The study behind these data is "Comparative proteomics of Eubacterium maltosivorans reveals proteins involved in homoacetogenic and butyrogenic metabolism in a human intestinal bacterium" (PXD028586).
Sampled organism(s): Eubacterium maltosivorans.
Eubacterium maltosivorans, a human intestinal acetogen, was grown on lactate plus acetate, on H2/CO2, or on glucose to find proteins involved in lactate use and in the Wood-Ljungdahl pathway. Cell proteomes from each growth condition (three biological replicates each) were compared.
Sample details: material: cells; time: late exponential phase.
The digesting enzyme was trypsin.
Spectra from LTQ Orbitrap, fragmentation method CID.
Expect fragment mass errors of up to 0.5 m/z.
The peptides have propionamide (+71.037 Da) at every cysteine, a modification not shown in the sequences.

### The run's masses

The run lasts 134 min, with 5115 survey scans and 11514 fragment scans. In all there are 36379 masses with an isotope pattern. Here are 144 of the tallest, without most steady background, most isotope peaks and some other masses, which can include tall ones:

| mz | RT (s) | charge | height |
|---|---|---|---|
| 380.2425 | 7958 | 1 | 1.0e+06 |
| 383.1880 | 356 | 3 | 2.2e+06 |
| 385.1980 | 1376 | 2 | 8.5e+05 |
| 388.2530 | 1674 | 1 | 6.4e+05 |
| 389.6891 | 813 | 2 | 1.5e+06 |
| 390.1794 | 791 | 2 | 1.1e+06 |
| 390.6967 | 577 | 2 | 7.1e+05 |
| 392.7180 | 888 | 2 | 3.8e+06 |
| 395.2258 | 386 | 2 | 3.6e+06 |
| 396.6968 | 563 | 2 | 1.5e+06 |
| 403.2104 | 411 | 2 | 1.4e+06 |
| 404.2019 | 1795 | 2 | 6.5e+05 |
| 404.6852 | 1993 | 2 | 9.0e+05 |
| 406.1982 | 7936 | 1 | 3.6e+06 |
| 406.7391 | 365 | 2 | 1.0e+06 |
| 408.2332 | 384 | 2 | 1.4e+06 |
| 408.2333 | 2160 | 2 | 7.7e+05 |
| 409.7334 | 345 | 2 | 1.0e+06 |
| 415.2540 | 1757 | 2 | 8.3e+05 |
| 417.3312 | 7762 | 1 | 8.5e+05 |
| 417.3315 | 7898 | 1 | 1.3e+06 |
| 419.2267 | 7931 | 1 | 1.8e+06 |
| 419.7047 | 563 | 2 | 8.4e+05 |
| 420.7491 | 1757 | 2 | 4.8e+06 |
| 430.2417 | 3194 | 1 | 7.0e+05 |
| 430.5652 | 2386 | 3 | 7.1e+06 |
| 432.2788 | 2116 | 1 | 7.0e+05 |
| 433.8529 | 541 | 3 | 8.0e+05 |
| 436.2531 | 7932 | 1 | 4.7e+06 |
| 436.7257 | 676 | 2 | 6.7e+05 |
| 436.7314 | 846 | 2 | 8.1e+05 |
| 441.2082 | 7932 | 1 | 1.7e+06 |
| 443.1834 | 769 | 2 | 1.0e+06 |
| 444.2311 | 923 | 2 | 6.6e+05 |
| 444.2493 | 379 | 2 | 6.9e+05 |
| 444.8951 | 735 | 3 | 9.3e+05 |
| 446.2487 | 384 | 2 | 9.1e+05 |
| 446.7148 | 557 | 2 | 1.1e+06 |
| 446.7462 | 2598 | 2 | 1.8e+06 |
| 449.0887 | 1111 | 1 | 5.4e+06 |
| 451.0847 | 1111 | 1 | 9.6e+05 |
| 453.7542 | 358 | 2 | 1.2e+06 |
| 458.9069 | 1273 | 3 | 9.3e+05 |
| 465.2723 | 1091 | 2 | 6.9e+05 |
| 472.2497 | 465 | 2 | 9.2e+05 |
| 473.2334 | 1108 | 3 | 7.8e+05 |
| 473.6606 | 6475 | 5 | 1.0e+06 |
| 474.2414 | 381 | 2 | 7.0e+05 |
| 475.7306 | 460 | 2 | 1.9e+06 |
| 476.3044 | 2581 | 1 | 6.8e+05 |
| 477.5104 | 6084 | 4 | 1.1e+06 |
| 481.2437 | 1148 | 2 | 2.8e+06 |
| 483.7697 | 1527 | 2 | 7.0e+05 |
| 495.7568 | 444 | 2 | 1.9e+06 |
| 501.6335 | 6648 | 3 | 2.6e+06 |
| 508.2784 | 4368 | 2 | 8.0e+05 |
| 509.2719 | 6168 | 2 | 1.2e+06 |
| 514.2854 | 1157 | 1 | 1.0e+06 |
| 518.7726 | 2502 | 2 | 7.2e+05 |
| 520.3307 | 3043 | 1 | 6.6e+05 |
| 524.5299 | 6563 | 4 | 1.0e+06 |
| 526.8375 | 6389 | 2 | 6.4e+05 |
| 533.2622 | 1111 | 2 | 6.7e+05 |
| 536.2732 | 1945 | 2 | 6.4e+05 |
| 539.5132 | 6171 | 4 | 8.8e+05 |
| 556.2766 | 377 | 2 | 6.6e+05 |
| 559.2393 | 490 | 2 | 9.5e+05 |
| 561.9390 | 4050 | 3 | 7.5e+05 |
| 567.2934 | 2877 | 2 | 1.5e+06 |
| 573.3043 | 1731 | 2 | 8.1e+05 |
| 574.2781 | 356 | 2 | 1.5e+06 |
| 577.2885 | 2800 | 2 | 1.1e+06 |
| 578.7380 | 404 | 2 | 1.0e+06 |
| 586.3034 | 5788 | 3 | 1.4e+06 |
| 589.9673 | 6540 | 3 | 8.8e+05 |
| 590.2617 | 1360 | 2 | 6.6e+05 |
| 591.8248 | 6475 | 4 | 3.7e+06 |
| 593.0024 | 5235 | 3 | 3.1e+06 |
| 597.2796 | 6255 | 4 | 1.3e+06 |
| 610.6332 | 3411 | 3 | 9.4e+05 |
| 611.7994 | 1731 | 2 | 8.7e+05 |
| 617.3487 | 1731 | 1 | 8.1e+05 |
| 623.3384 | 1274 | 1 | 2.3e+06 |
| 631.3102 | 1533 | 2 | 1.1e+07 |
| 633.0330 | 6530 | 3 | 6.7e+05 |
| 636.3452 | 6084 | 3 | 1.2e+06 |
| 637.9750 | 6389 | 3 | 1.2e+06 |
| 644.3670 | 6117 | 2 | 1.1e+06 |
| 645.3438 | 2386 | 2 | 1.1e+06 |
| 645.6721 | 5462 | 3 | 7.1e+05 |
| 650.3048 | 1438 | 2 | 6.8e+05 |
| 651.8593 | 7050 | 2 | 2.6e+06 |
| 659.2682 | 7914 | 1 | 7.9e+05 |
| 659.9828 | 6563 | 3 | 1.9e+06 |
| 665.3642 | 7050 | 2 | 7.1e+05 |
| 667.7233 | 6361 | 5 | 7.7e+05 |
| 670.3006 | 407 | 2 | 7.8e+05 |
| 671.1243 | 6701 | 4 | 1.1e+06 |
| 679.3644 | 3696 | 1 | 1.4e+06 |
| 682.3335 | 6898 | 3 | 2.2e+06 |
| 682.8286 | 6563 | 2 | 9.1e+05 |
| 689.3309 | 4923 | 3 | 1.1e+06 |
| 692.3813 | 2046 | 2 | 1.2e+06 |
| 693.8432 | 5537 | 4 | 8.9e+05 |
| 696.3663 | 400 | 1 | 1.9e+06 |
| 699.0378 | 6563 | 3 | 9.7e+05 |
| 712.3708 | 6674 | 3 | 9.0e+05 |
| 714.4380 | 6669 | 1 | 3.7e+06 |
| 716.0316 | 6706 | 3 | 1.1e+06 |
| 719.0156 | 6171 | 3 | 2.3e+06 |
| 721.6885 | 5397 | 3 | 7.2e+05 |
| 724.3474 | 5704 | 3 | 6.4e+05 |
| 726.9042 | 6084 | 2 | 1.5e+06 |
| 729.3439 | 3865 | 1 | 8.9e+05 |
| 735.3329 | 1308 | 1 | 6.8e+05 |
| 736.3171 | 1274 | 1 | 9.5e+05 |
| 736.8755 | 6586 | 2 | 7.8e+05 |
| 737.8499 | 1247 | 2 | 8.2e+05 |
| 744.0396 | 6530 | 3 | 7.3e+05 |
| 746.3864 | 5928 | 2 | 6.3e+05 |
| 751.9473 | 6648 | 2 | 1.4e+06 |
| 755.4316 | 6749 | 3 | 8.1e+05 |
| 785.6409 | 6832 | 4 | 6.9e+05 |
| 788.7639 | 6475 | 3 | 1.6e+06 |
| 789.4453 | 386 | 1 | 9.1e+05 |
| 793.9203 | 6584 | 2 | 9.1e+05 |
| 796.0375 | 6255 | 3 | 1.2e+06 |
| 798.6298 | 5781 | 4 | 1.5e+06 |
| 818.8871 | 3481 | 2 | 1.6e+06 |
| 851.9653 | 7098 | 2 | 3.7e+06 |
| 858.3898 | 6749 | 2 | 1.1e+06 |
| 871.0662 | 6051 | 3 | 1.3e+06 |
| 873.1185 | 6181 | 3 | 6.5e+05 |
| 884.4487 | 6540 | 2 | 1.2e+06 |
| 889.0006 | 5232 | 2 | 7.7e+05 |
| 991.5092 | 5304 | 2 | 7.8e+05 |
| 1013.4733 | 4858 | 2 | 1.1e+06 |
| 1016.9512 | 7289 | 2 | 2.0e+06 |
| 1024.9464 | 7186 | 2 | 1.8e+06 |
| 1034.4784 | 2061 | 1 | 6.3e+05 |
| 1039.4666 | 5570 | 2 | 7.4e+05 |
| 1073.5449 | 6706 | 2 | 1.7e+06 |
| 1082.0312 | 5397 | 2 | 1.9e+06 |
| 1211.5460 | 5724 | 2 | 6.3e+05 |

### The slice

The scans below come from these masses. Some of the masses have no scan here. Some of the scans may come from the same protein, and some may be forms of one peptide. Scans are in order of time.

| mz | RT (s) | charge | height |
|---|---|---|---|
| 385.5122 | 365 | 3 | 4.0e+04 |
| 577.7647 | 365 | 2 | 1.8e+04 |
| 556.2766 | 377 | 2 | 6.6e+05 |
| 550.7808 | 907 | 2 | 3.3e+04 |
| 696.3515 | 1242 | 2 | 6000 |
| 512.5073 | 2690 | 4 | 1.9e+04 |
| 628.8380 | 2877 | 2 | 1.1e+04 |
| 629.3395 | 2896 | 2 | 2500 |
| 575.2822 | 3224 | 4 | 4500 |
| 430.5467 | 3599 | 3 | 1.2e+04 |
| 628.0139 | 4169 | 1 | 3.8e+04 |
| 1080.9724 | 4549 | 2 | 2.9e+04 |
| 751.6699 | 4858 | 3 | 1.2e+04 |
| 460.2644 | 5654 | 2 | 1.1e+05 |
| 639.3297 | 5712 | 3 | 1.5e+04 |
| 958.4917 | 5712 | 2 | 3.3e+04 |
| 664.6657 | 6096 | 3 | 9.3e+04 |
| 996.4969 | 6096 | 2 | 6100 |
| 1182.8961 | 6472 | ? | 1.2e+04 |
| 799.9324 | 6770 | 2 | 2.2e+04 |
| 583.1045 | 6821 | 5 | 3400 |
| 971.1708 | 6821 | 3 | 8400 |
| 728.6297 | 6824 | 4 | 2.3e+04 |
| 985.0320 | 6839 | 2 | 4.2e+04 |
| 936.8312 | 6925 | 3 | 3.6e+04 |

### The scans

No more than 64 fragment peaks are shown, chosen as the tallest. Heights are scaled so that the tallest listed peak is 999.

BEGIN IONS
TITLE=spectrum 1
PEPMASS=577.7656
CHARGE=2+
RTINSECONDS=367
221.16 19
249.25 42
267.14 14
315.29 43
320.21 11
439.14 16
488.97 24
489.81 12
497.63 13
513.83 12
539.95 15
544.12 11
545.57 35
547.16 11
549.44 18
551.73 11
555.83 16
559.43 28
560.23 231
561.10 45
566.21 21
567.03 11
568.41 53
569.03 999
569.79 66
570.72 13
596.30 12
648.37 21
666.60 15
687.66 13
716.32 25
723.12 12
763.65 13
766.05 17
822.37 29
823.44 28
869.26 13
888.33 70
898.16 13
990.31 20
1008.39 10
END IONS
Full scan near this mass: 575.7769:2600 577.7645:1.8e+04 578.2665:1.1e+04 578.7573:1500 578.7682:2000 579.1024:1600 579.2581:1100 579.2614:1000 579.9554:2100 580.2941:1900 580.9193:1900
Peak assignments: 315.29: y3 +PAK | 716.32: y6 +QVC | 888.33: y8 +GD | 249.25: b2-H2O | 648.37: b6-H2O | 822.37: b7-H2O | 990.31: b9-H2O | 569.03: precursor-H2O²⁺
Sequence: EHGDQVCPAK
P(correct): 99%

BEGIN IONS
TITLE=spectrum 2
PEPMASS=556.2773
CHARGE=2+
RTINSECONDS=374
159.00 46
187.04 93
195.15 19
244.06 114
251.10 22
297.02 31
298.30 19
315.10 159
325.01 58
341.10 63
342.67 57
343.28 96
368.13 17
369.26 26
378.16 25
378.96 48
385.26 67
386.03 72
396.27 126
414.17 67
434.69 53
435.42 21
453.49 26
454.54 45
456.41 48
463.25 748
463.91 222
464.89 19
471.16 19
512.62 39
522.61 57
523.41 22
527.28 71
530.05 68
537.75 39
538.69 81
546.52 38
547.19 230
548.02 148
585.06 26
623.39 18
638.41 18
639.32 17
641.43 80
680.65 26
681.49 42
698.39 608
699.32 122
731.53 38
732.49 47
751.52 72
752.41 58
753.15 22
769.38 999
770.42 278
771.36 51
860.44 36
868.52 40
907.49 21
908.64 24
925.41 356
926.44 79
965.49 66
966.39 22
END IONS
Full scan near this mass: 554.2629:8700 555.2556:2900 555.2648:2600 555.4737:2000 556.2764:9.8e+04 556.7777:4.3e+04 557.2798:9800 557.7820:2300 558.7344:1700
Peak assignments: 341.10: y3 +GHK | 456.41: y4 +D | 527.28: y5 +A | 641.43: y6 +N | 698.39: y7 +G | 769.38: y8 +A | 868.52: y9 +V | 925.41: y10 +G | 463.25: y10²⁺ | 187.04: b2 +SV | 244.06: b3 +G | 343.28: b4 +V | 414.17: b5 +A | 965.49: b11 | 623.39: y6-H2O | 907.49: y10-H2O | 396.27: b5-H2O | 638.41: b8-H2O | 159.00: a2 | 315.10: a4 | 547.19: precursor-H2O²⁺ | 699.32: y7 iso1 | 770.42: y8 iso1 | 926.44: y10 iso1 | 966.39: b11 iso1
Sequence: SVGVAGNADGHK
P(correct): 99%

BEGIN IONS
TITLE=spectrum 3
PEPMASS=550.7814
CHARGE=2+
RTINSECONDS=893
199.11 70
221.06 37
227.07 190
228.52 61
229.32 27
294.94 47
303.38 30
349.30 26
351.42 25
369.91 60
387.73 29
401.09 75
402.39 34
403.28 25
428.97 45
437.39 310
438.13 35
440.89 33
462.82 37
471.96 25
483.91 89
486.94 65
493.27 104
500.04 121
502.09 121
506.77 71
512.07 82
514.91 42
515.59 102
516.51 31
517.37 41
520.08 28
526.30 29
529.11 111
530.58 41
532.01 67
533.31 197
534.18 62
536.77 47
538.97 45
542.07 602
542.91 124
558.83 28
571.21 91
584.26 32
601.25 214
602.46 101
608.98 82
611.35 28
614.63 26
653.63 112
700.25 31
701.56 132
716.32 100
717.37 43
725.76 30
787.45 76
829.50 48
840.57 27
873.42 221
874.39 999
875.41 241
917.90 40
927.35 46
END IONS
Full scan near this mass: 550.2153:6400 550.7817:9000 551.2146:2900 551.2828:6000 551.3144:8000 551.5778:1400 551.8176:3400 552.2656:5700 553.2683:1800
Peak assignments: 601.25: y6 | 716.32: y7 +D | 787.45: y8 +A | 874.39: y9 +S | 437.39: y9²⁺ | 227.07: b2 +LI | 500.04: b5 +SAD | 840.57: b9 | 584.26: y6-NH3 | 199.11: a2 | 542.07: precursor-H2O²⁺ | 717.37: y7 iso1 | 875.41: y9 iso1
Sequence: LISADPN(+0.98)GANK
P(correct): 75%
Next best: LISADPNGAN(+0.98)K (confidence 15%)

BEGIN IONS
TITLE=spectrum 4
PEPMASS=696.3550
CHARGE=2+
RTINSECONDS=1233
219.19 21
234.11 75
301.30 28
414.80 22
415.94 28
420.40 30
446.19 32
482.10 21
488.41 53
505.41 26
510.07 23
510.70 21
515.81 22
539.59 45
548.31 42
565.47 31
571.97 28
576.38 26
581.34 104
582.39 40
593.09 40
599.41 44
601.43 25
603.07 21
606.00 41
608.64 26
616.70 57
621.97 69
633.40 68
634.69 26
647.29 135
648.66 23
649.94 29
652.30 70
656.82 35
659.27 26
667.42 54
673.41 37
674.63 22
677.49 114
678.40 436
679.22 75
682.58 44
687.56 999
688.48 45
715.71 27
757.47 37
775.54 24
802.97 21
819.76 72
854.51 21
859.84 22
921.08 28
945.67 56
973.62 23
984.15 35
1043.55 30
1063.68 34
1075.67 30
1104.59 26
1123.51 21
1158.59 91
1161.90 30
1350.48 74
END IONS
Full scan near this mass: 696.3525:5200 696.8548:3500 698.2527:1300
Peak assignments: 234.11: y2 +SK | 505.41: y5 +GVD | 576.38: y6 +A | 647.29: y7 +A | 775.54: y8 +K | 581.34: y12²⁺ | 1043.55: b11 | 1158.59: b12 +D | 757.47: y8-H2O | 687.56: precursor-H2O²⁺
Sequence: ETSDALKAAGVDSK
P(correct): 99%

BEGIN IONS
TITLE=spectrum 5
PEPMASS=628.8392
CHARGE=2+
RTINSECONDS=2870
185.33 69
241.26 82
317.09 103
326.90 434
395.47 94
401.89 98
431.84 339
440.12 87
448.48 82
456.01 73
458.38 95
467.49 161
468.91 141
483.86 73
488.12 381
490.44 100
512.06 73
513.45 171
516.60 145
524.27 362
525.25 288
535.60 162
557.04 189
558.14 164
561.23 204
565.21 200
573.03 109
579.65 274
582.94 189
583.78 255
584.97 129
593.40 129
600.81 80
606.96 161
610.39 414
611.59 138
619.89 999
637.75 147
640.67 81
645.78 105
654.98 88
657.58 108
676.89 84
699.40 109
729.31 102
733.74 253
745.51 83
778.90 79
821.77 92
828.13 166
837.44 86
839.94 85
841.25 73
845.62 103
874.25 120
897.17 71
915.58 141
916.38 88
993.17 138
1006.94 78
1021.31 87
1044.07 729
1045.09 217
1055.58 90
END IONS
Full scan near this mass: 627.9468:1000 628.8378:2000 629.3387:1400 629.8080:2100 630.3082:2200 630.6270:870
Peak assignments: 488.12: y4 | 699.40: y6 +PN | 458.38: y8²⁺ +TD | 1044.07: y9 +E | 897.17: y8-H2O | 619.89: precursor-H2O²⁺ | 1045.09: y9 iso1
Sequence: VIETDPNEVLK
P(correct): 40%

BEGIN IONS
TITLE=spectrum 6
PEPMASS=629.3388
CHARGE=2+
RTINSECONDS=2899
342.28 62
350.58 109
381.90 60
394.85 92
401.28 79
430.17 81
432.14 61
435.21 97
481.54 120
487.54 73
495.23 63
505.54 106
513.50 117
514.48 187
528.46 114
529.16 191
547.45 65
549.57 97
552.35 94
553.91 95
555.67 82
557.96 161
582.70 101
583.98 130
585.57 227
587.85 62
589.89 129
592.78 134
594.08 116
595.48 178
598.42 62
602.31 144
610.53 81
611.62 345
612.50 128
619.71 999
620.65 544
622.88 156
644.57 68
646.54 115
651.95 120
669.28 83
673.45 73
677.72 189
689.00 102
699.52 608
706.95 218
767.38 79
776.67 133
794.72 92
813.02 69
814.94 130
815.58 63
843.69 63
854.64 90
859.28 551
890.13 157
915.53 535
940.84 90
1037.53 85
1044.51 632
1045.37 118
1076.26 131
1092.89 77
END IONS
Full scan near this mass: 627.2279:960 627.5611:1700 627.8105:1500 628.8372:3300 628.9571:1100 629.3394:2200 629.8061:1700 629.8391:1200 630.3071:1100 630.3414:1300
Peak assignments: no assignments
Sequence: unidentified

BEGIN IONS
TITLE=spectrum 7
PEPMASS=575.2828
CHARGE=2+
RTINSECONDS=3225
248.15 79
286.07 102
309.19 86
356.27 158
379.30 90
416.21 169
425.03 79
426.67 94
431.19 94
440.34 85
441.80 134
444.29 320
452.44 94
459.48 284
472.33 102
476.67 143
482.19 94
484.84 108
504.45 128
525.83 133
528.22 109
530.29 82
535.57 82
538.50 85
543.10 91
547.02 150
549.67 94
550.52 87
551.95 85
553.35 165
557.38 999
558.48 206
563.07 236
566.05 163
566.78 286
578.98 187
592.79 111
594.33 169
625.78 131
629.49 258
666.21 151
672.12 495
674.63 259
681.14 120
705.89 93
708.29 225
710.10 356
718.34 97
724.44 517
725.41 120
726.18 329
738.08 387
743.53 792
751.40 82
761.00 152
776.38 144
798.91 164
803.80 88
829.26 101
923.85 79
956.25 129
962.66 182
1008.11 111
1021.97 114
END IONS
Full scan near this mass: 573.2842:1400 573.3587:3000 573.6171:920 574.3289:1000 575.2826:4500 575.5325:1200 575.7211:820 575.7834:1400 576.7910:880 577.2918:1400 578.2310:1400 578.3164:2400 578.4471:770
Peak assignments: no assignments
Sequence: none found

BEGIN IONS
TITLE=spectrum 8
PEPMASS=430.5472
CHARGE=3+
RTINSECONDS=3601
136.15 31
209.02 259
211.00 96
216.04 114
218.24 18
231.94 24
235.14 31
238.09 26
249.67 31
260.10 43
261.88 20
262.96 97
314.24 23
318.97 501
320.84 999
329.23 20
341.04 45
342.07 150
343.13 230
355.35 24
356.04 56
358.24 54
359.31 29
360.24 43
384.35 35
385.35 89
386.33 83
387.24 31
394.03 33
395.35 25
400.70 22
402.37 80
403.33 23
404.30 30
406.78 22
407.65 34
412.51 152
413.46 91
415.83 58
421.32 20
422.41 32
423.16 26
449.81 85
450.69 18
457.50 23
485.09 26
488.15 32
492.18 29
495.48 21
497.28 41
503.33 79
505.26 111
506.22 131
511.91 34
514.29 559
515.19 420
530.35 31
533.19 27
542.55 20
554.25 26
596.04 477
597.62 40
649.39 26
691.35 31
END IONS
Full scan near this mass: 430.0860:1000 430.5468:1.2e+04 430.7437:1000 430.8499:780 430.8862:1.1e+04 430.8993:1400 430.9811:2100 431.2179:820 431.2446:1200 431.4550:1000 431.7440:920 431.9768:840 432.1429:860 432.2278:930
Peak assignments: 402.37: y4 | 533.19: y5 +M | 449.81: y8²⁺ +IHD | 514.29: y9²⁺ +E | 596.04: y10²⁺ +Y | 505.26: b4 | 235.14: a2 | 262.96: b2 or y7³⁺ | 136.15: imm. Y | 403.33: y4 iso1
Sequence: VYEIHDMGIGR
P(correct): 99%

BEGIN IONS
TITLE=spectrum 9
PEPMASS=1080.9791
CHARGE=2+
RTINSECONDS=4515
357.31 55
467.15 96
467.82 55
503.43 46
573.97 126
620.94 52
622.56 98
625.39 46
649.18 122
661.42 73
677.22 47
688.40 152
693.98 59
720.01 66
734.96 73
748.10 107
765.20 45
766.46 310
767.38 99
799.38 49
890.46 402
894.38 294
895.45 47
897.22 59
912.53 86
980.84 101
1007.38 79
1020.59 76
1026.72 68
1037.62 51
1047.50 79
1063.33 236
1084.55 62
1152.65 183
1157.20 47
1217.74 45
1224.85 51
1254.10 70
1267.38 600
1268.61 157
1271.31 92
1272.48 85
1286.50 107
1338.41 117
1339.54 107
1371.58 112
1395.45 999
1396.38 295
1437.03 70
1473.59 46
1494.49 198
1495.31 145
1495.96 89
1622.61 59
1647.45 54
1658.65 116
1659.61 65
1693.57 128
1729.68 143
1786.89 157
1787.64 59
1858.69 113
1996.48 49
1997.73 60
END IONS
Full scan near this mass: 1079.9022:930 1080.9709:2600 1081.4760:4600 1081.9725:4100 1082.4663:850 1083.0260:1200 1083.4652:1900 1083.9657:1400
Peak assignments: 503.43: y5 | 688.40: y7 +NA | 890.46: y9 +TT | 1037.62: y10 +F | 1152.65: y11 +D | 1267.38: y12 +D | 1338.41: y13 +A | 1395.45: y14 +G | 1494.49: y15 +V | 1786.89: y17 +EY | 980.84: y18²⁺ +C | 766.46: b6 | 894.38: b8 +GA | 1271.31: b11 +DDF | 1473.59: b13 +TT | 1658.65: b15 +NA | 1729.68: b16 +A | 1858.69: b17 +E | 1020.59: y10-NH3 | 625.39: y12-H2O²⁺ | 357.31: b3-H2O | 649.18: b5-H2O | 748.10: y15²⁺ or b6-H2O | 767.38: b6 iso1 | 895.45: b8 iso1 | 1272.48: b11 iso1 | 1339.54: y13 iso1 | 1396.38: y14 iso1 | 1495.31: y15 iso1 | 1659.61: b15 iso1
Sequence: EACEYVGADDFTTNAAEGVK
P(correct): 99%

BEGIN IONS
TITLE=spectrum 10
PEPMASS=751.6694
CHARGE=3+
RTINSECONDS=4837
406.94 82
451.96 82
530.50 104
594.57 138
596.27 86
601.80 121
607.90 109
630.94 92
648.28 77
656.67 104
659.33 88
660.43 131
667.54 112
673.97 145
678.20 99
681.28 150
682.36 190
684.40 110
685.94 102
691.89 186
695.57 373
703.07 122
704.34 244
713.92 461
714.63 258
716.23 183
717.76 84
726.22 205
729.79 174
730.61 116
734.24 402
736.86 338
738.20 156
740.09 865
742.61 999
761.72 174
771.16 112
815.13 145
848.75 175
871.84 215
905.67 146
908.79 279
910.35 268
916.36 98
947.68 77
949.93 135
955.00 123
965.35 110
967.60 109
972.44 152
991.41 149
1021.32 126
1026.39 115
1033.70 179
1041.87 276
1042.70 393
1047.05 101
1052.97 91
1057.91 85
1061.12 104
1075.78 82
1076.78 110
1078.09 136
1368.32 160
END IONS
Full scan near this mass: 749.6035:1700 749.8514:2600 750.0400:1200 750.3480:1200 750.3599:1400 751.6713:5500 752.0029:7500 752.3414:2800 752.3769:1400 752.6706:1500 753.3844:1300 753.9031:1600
Peak assignments: no assignments
Sequence: not identified

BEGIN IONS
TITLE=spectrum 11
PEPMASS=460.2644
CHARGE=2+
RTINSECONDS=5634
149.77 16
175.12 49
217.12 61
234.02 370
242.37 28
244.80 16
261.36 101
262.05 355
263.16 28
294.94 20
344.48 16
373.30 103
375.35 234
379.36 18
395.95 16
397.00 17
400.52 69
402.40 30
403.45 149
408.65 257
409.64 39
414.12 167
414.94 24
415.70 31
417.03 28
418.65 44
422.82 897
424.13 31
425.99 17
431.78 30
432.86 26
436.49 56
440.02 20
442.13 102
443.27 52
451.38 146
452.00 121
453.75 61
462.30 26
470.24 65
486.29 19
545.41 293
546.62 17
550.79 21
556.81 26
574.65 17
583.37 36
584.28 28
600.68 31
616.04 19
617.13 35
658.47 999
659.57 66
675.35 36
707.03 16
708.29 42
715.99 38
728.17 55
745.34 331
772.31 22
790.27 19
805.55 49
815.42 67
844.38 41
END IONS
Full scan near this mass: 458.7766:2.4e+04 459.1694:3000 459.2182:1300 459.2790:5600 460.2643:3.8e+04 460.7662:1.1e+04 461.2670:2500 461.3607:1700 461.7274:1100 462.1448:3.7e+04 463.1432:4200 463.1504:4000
Peak assignments: 175.12: y2 +VG | 545.41: y5 +KEL | 658.47: y6 +I | 805.55: y7 +F | 403.45: y7²⁺ | 262.05: b2 +NF | 375.35: b3 +I | 745.34: b6 +KEL | 373.30: b6²⁺ | 422.82: b7²⁺ +V | 234.02: a2 | 451.38: precursor-H2O²⁺ | 659.57: y6 iso1
Sequence: NFIKELVG
P(correct): 98%

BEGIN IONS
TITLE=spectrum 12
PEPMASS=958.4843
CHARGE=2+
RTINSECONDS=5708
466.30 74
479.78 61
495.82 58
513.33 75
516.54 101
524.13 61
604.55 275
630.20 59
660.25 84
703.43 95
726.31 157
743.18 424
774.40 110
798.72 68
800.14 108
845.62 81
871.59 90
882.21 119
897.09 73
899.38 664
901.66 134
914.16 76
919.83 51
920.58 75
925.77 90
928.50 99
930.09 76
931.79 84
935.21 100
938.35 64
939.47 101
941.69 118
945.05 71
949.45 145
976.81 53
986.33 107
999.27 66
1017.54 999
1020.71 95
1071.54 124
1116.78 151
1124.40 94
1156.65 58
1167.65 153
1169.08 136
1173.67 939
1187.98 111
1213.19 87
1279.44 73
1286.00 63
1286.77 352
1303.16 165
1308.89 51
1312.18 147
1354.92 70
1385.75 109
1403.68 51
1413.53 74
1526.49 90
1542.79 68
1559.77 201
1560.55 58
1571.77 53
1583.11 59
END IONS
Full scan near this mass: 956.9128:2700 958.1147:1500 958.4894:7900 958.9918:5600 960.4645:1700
Peak assignments: 604.55: y6 | 703.43: y7 +V | 774.40: y8 +A | 845.62: y9 +A | 1017.54: y11 +GD | 1116.78: y12 +V | 1173.67: y13 +G | 1286.77: y14 +I | 1385.75: y15 +V | 1559.77: y16 +C | 630.20: b5 | 743.18: b6 +I | 800.14: b7 +G | 899.38: b8 +V | 1071.54: b10 +GD | 1413.53: b14 | 1156.65: y13-NH3 | 1542.79: y16-NH3 | 513.33: b4-H2O | 726.31: b6-NH3 | 938.35: b9-H2O | 939.47: b9-NH3 | 1124.40: b11-H2O | 871.59: a8 | 928.50: a9 | 949.45: precursor-H2O²⁺
Sequence: INECVIGVGDAAVTLGGEK
P(correct): 99%

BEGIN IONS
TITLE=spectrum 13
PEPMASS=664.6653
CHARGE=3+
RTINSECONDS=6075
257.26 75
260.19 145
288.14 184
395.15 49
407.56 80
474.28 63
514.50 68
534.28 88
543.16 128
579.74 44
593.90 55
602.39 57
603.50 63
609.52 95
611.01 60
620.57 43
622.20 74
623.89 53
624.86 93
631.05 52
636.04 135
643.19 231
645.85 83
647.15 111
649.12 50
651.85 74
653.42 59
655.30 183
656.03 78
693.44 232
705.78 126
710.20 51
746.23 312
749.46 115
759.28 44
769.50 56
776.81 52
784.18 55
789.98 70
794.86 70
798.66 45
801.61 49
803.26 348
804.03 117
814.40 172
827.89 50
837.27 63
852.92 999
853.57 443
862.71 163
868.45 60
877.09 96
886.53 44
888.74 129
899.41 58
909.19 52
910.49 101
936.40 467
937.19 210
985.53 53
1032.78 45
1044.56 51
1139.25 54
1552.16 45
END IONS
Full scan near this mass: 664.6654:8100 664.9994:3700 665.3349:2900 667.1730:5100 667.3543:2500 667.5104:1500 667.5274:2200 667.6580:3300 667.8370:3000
Peak assignments: 643.19: y6 | 886.53: y8 +KD | 985.53: y9 +V | 543.16: y10²⁺ +V | 746.23: y14²⁺ | 803.26: y15²⁺ +D | 852.92: y16²⁺ +V | 288.14: b2 +CL | 759.28: b14²⁺ | 868.45: y8-H2O | 260.19: a2 | 534.28: y10-NH3²⁺ or y10-H2O²⁺
Sequence: CLVDAYGDVVKDPAAWAK
P(correct): 99%

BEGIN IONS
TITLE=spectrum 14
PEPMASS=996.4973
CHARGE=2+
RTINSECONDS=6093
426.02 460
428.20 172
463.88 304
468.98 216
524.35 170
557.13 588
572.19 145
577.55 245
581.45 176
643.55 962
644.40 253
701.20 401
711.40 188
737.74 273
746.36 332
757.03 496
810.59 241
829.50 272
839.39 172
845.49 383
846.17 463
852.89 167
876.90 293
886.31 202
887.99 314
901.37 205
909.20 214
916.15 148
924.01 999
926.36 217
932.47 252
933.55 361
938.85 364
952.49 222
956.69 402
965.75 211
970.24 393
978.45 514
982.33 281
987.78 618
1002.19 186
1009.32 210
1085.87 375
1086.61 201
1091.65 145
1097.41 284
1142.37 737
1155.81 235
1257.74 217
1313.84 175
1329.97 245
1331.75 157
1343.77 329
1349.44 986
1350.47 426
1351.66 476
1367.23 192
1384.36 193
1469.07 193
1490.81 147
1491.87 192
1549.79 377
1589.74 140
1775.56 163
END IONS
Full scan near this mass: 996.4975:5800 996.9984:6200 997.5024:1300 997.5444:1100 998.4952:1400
Same neutral mass as scan 13, in a different charge state and at about the same time. Shared peaks include scan 13's y6, y8, y14²⁺ and y16²⁺.
Peak assignments: 643.55: y6 | 886.31: y8 +KD | 1490.81: y14 | 746.36: y14²⁺ | 852.89: y16²⁺ +VD | 1349.44: b12 | 887.99: b16²⁺ | 1331.75: b12-H2O | 987.78: precursor-H2O²⁺ | 644.40: y6 iso1 | 1350.47: b12 iso1
Sequence: CLVDAYGDVVKDPAAWAK
P(correct): 90%

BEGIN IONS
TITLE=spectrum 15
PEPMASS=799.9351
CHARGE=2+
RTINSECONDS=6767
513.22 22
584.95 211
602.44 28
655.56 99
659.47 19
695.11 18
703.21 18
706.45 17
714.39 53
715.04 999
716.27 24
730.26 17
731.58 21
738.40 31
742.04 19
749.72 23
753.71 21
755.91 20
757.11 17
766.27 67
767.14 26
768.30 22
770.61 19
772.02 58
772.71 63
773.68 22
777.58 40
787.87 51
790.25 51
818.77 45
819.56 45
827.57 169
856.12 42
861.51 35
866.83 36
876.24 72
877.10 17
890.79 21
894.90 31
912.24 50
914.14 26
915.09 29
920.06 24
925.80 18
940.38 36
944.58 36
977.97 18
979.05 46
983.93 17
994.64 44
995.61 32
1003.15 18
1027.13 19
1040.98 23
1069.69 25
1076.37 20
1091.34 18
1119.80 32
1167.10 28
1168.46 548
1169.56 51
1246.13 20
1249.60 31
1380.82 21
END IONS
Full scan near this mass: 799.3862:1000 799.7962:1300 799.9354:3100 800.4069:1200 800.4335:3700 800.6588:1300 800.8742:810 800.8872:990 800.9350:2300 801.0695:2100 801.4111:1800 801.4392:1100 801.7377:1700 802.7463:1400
Peak assignments: 655.56: y7 | 827.57: y9 +GD | 1168.46: y12 +PML | 584.95: y12²⁺ | 715.04: y14²⁺ +PY | 944.58: b9
Sequence: GLPYPMLGDPAGVLAK
P(correct): 90%

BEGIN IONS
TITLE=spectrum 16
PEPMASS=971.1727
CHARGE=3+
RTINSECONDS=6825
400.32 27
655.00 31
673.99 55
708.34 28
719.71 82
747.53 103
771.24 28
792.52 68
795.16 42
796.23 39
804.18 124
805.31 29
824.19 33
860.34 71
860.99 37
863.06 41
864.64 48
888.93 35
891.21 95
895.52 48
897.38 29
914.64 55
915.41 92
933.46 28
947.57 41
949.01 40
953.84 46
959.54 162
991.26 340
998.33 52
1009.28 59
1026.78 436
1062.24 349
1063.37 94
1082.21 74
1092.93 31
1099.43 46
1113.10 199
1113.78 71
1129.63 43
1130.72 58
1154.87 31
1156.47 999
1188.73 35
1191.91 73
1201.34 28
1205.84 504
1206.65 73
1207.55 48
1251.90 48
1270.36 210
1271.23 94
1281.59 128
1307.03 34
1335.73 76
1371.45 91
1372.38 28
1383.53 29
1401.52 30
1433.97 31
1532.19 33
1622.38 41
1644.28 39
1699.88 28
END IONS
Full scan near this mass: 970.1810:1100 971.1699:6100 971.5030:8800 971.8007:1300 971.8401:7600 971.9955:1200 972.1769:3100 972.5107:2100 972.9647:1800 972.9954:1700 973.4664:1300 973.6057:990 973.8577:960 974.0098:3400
Peak assignments: 895.52: y8 | 747.53: y15²⁺ | 804.18: y16²⁺ +I | 947.57: y18²⁺ +CL | 991.26: y19²⁺ +S | 1026.78: y20²⁺ +A | 1062.24: y21²⁺ +A | 1156.47: y23²⁺ +ST | 1205.84: y24²⁺ +V | 1270.36: y25²⁺ +E | 1335.73: y26²⁺ +M | 891.21: y26³⁺ | 1371.45: y27²⁺ +A | 860.34: b9 | 1009.28: b21²⁺
Sequence: GIAMEVSTAASCLIGGSNAVIVKHPESAK
P(correct): 99%

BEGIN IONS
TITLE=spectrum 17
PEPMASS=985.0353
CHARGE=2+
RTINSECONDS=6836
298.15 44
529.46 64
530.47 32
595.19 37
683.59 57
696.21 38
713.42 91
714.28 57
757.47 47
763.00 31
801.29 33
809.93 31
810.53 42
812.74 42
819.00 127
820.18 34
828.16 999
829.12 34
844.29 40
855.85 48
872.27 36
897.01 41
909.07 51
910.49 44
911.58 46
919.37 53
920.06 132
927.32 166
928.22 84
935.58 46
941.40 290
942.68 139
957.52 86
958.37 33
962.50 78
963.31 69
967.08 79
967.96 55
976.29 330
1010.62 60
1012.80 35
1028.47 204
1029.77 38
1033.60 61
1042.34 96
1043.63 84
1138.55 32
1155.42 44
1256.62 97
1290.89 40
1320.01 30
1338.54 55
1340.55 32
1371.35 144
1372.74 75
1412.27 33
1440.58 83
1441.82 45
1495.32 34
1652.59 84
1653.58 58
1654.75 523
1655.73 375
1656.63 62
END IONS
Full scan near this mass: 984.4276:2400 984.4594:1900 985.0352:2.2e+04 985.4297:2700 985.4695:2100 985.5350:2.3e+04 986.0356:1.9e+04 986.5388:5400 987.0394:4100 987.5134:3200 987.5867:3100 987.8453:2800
Peak assignments: 529.46: y5 | 757.47: y7 +LD | 844.29: y8 +S | 941.40: y9 +P | 1042.34: y10 +T | 1256.62: y12 +TL | 1371.35: y13 +D | 1654.75: y16 +PGE | 828.16: y16²⁺ | 713.42: b6 | 927.32: b8 +TL | 1028.47: b9 +T | 1440.58: b13 | 1652.59: b15 +LV | 1138.55: y11-NH3 | 819.00: y16-H2O²⁺ | 298.15: b2-NH3 | 696.21: b6-NH3 | 976.29: precursor-H2O²⁺ | 928.22: b8 iso1 | 1653.58: b15 iso1 | 1655.73: y16 iso1
Sequence: WKPGEDTLTPSLDLVGKL
P(correct): 99%

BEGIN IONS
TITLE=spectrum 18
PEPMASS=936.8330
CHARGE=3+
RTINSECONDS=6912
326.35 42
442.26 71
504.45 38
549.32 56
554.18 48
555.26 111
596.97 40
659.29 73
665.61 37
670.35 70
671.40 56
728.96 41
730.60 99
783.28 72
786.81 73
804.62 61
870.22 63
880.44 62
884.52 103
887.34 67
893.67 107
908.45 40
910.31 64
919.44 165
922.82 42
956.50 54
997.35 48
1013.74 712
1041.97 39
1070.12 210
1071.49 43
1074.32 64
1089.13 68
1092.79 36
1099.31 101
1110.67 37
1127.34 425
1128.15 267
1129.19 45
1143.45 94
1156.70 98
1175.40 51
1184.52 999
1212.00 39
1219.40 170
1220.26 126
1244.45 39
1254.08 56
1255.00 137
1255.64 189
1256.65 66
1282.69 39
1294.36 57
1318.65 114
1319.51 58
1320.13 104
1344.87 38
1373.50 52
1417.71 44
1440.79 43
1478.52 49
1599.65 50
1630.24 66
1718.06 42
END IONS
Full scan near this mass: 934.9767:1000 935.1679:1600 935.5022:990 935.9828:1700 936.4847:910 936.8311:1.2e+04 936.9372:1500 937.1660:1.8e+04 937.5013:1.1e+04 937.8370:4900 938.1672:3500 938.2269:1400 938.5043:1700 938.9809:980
Peak assignments: 887.34: y8 | 908.45: y17²⁺ | 1013.74: y19²⁺ +PL | 1070.12: y20²⁺ +L | 1127.34: y21²⁺ +D | 1184.52: y22²⁺ +I | 1219.40: y23²⁺ +A | 1255.64: y24²⁺ +A | 1320.13: y25²⁺ +E | 442.26: b5 | 555.26: b6 +I | 670.35: b7 +D | 783.28: b8 +L | 880.44: b9 +P | 1092.79: b11 +LV | 804.62: b16²⁺
Sequence: AVEAAIDLPLVVAGCNNAEKDGDLLVK
P(correct): 90%

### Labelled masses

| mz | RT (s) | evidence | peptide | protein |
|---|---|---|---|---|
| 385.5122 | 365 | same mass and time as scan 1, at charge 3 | EHGDQVCPAK | ahpC |
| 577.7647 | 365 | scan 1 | EHGDQVCPAK | ahpC |
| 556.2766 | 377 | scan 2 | SVGVAGNADGHK | Acetyl-CoA synthase subunit delta (A0A4P9CEB2) |
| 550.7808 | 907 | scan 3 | LISADPN(+0.98)GANK (site uncertain) | Acetyl-CoA synthase subunit delta (A0A4P9CEB2) |
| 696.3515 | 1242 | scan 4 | ETSDALKAAGVDSK | Cobalamin-binding protein (A0A4P9CD54) |
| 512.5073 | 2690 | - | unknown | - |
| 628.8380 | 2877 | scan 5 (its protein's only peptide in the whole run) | VIETDPNEVLK (only a guess) | Uncharacterized protein (A0A4P9C7K6), if the peptide is right (rests on one peptide) |
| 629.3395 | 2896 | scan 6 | unknown | - |
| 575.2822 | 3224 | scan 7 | unknown | - |
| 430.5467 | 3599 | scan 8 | VYEIHDMGIGR | ahpC |
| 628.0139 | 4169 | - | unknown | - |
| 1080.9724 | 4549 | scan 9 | EACEYVGADDFTTNAAEGVK | Cobalamin-binding protein (A0A4P9CD54) |
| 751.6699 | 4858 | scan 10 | unknown | - |
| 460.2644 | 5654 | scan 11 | NFIKELVG | Acetyl-CoA synthase subunit delta (A0A4P9CEB2) |
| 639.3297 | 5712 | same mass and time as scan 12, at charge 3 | INECVIGVGDAAVTLGGEK | Acetyl-CoA synthase subunit delta (A0A4P9CEB2) |
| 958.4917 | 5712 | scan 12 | INECVIGVGDAAVTLGGEK | Acetyl-CoA synthase subunit delta (A0A4P9CEB2) |
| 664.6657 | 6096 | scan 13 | CLVDAYGDVVKDPAAWAK | Acetyl-CoA synthase subunit delta (A0A4P9CEB2) |
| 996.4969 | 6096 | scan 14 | CLVDAYGDVVKDPAAWAK | Acetyl-CoA synthase subunit delta (A0A4P9CEB2) |
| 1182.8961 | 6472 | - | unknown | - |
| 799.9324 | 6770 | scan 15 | GLPYPMLGDPAGVLAK | ahpC |
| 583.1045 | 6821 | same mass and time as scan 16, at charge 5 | GIAMEVSTAASCLIGGSNAVIVKHPESAK | Acetyl-CoA synthase subunit delta (A0A4P9CEB2) |
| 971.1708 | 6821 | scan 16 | GIAMEVSTAASCLIGGSNAVIVKHPESAK | Acetyl-CoA synthase subunit delta (A0A4P9CEB2) |
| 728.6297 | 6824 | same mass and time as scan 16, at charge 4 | GIAMEVSTAASCLIGGSNAVIVKHPESAK | Acetyl-CoA synthase subunit delta (A0A4P9CEB2) |
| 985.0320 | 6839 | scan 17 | WKPGEDTLTPSLDLVGKL | ahpC |
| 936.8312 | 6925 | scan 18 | AVEAAIDLPLVVAGCNNAEKDGDLLVK | Acetyl-CoA synthase subunit delta (A0A4P9CEB2) |

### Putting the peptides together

- Scans 1, 8, 15 and 17: 4 peptides of Alkyl hydroperoxide reductase C (ahpC, A0A4P9CA12). These scans cover residues 92-107, 134-144 and 161-188 of its 188 residues.
- Scans 2, 3, 11, 12, 13, 14, 16 and 18: 7 peptides of Acetyl-CoA synthase subunit delta (CPZ25_018690, A0A4P9CEB2). These scans cover residues 14-32, 61-78, 93-103, 114-140, 162-173, 272-300 and 304-311 of its 311 residues.
- Scans 4 and 9: 2 peptides of Cobalamin-binding protein (CPZ25_011080, A0A4P9CD54). These scans cover residues 160-173 and 184-203 of its 210 residues.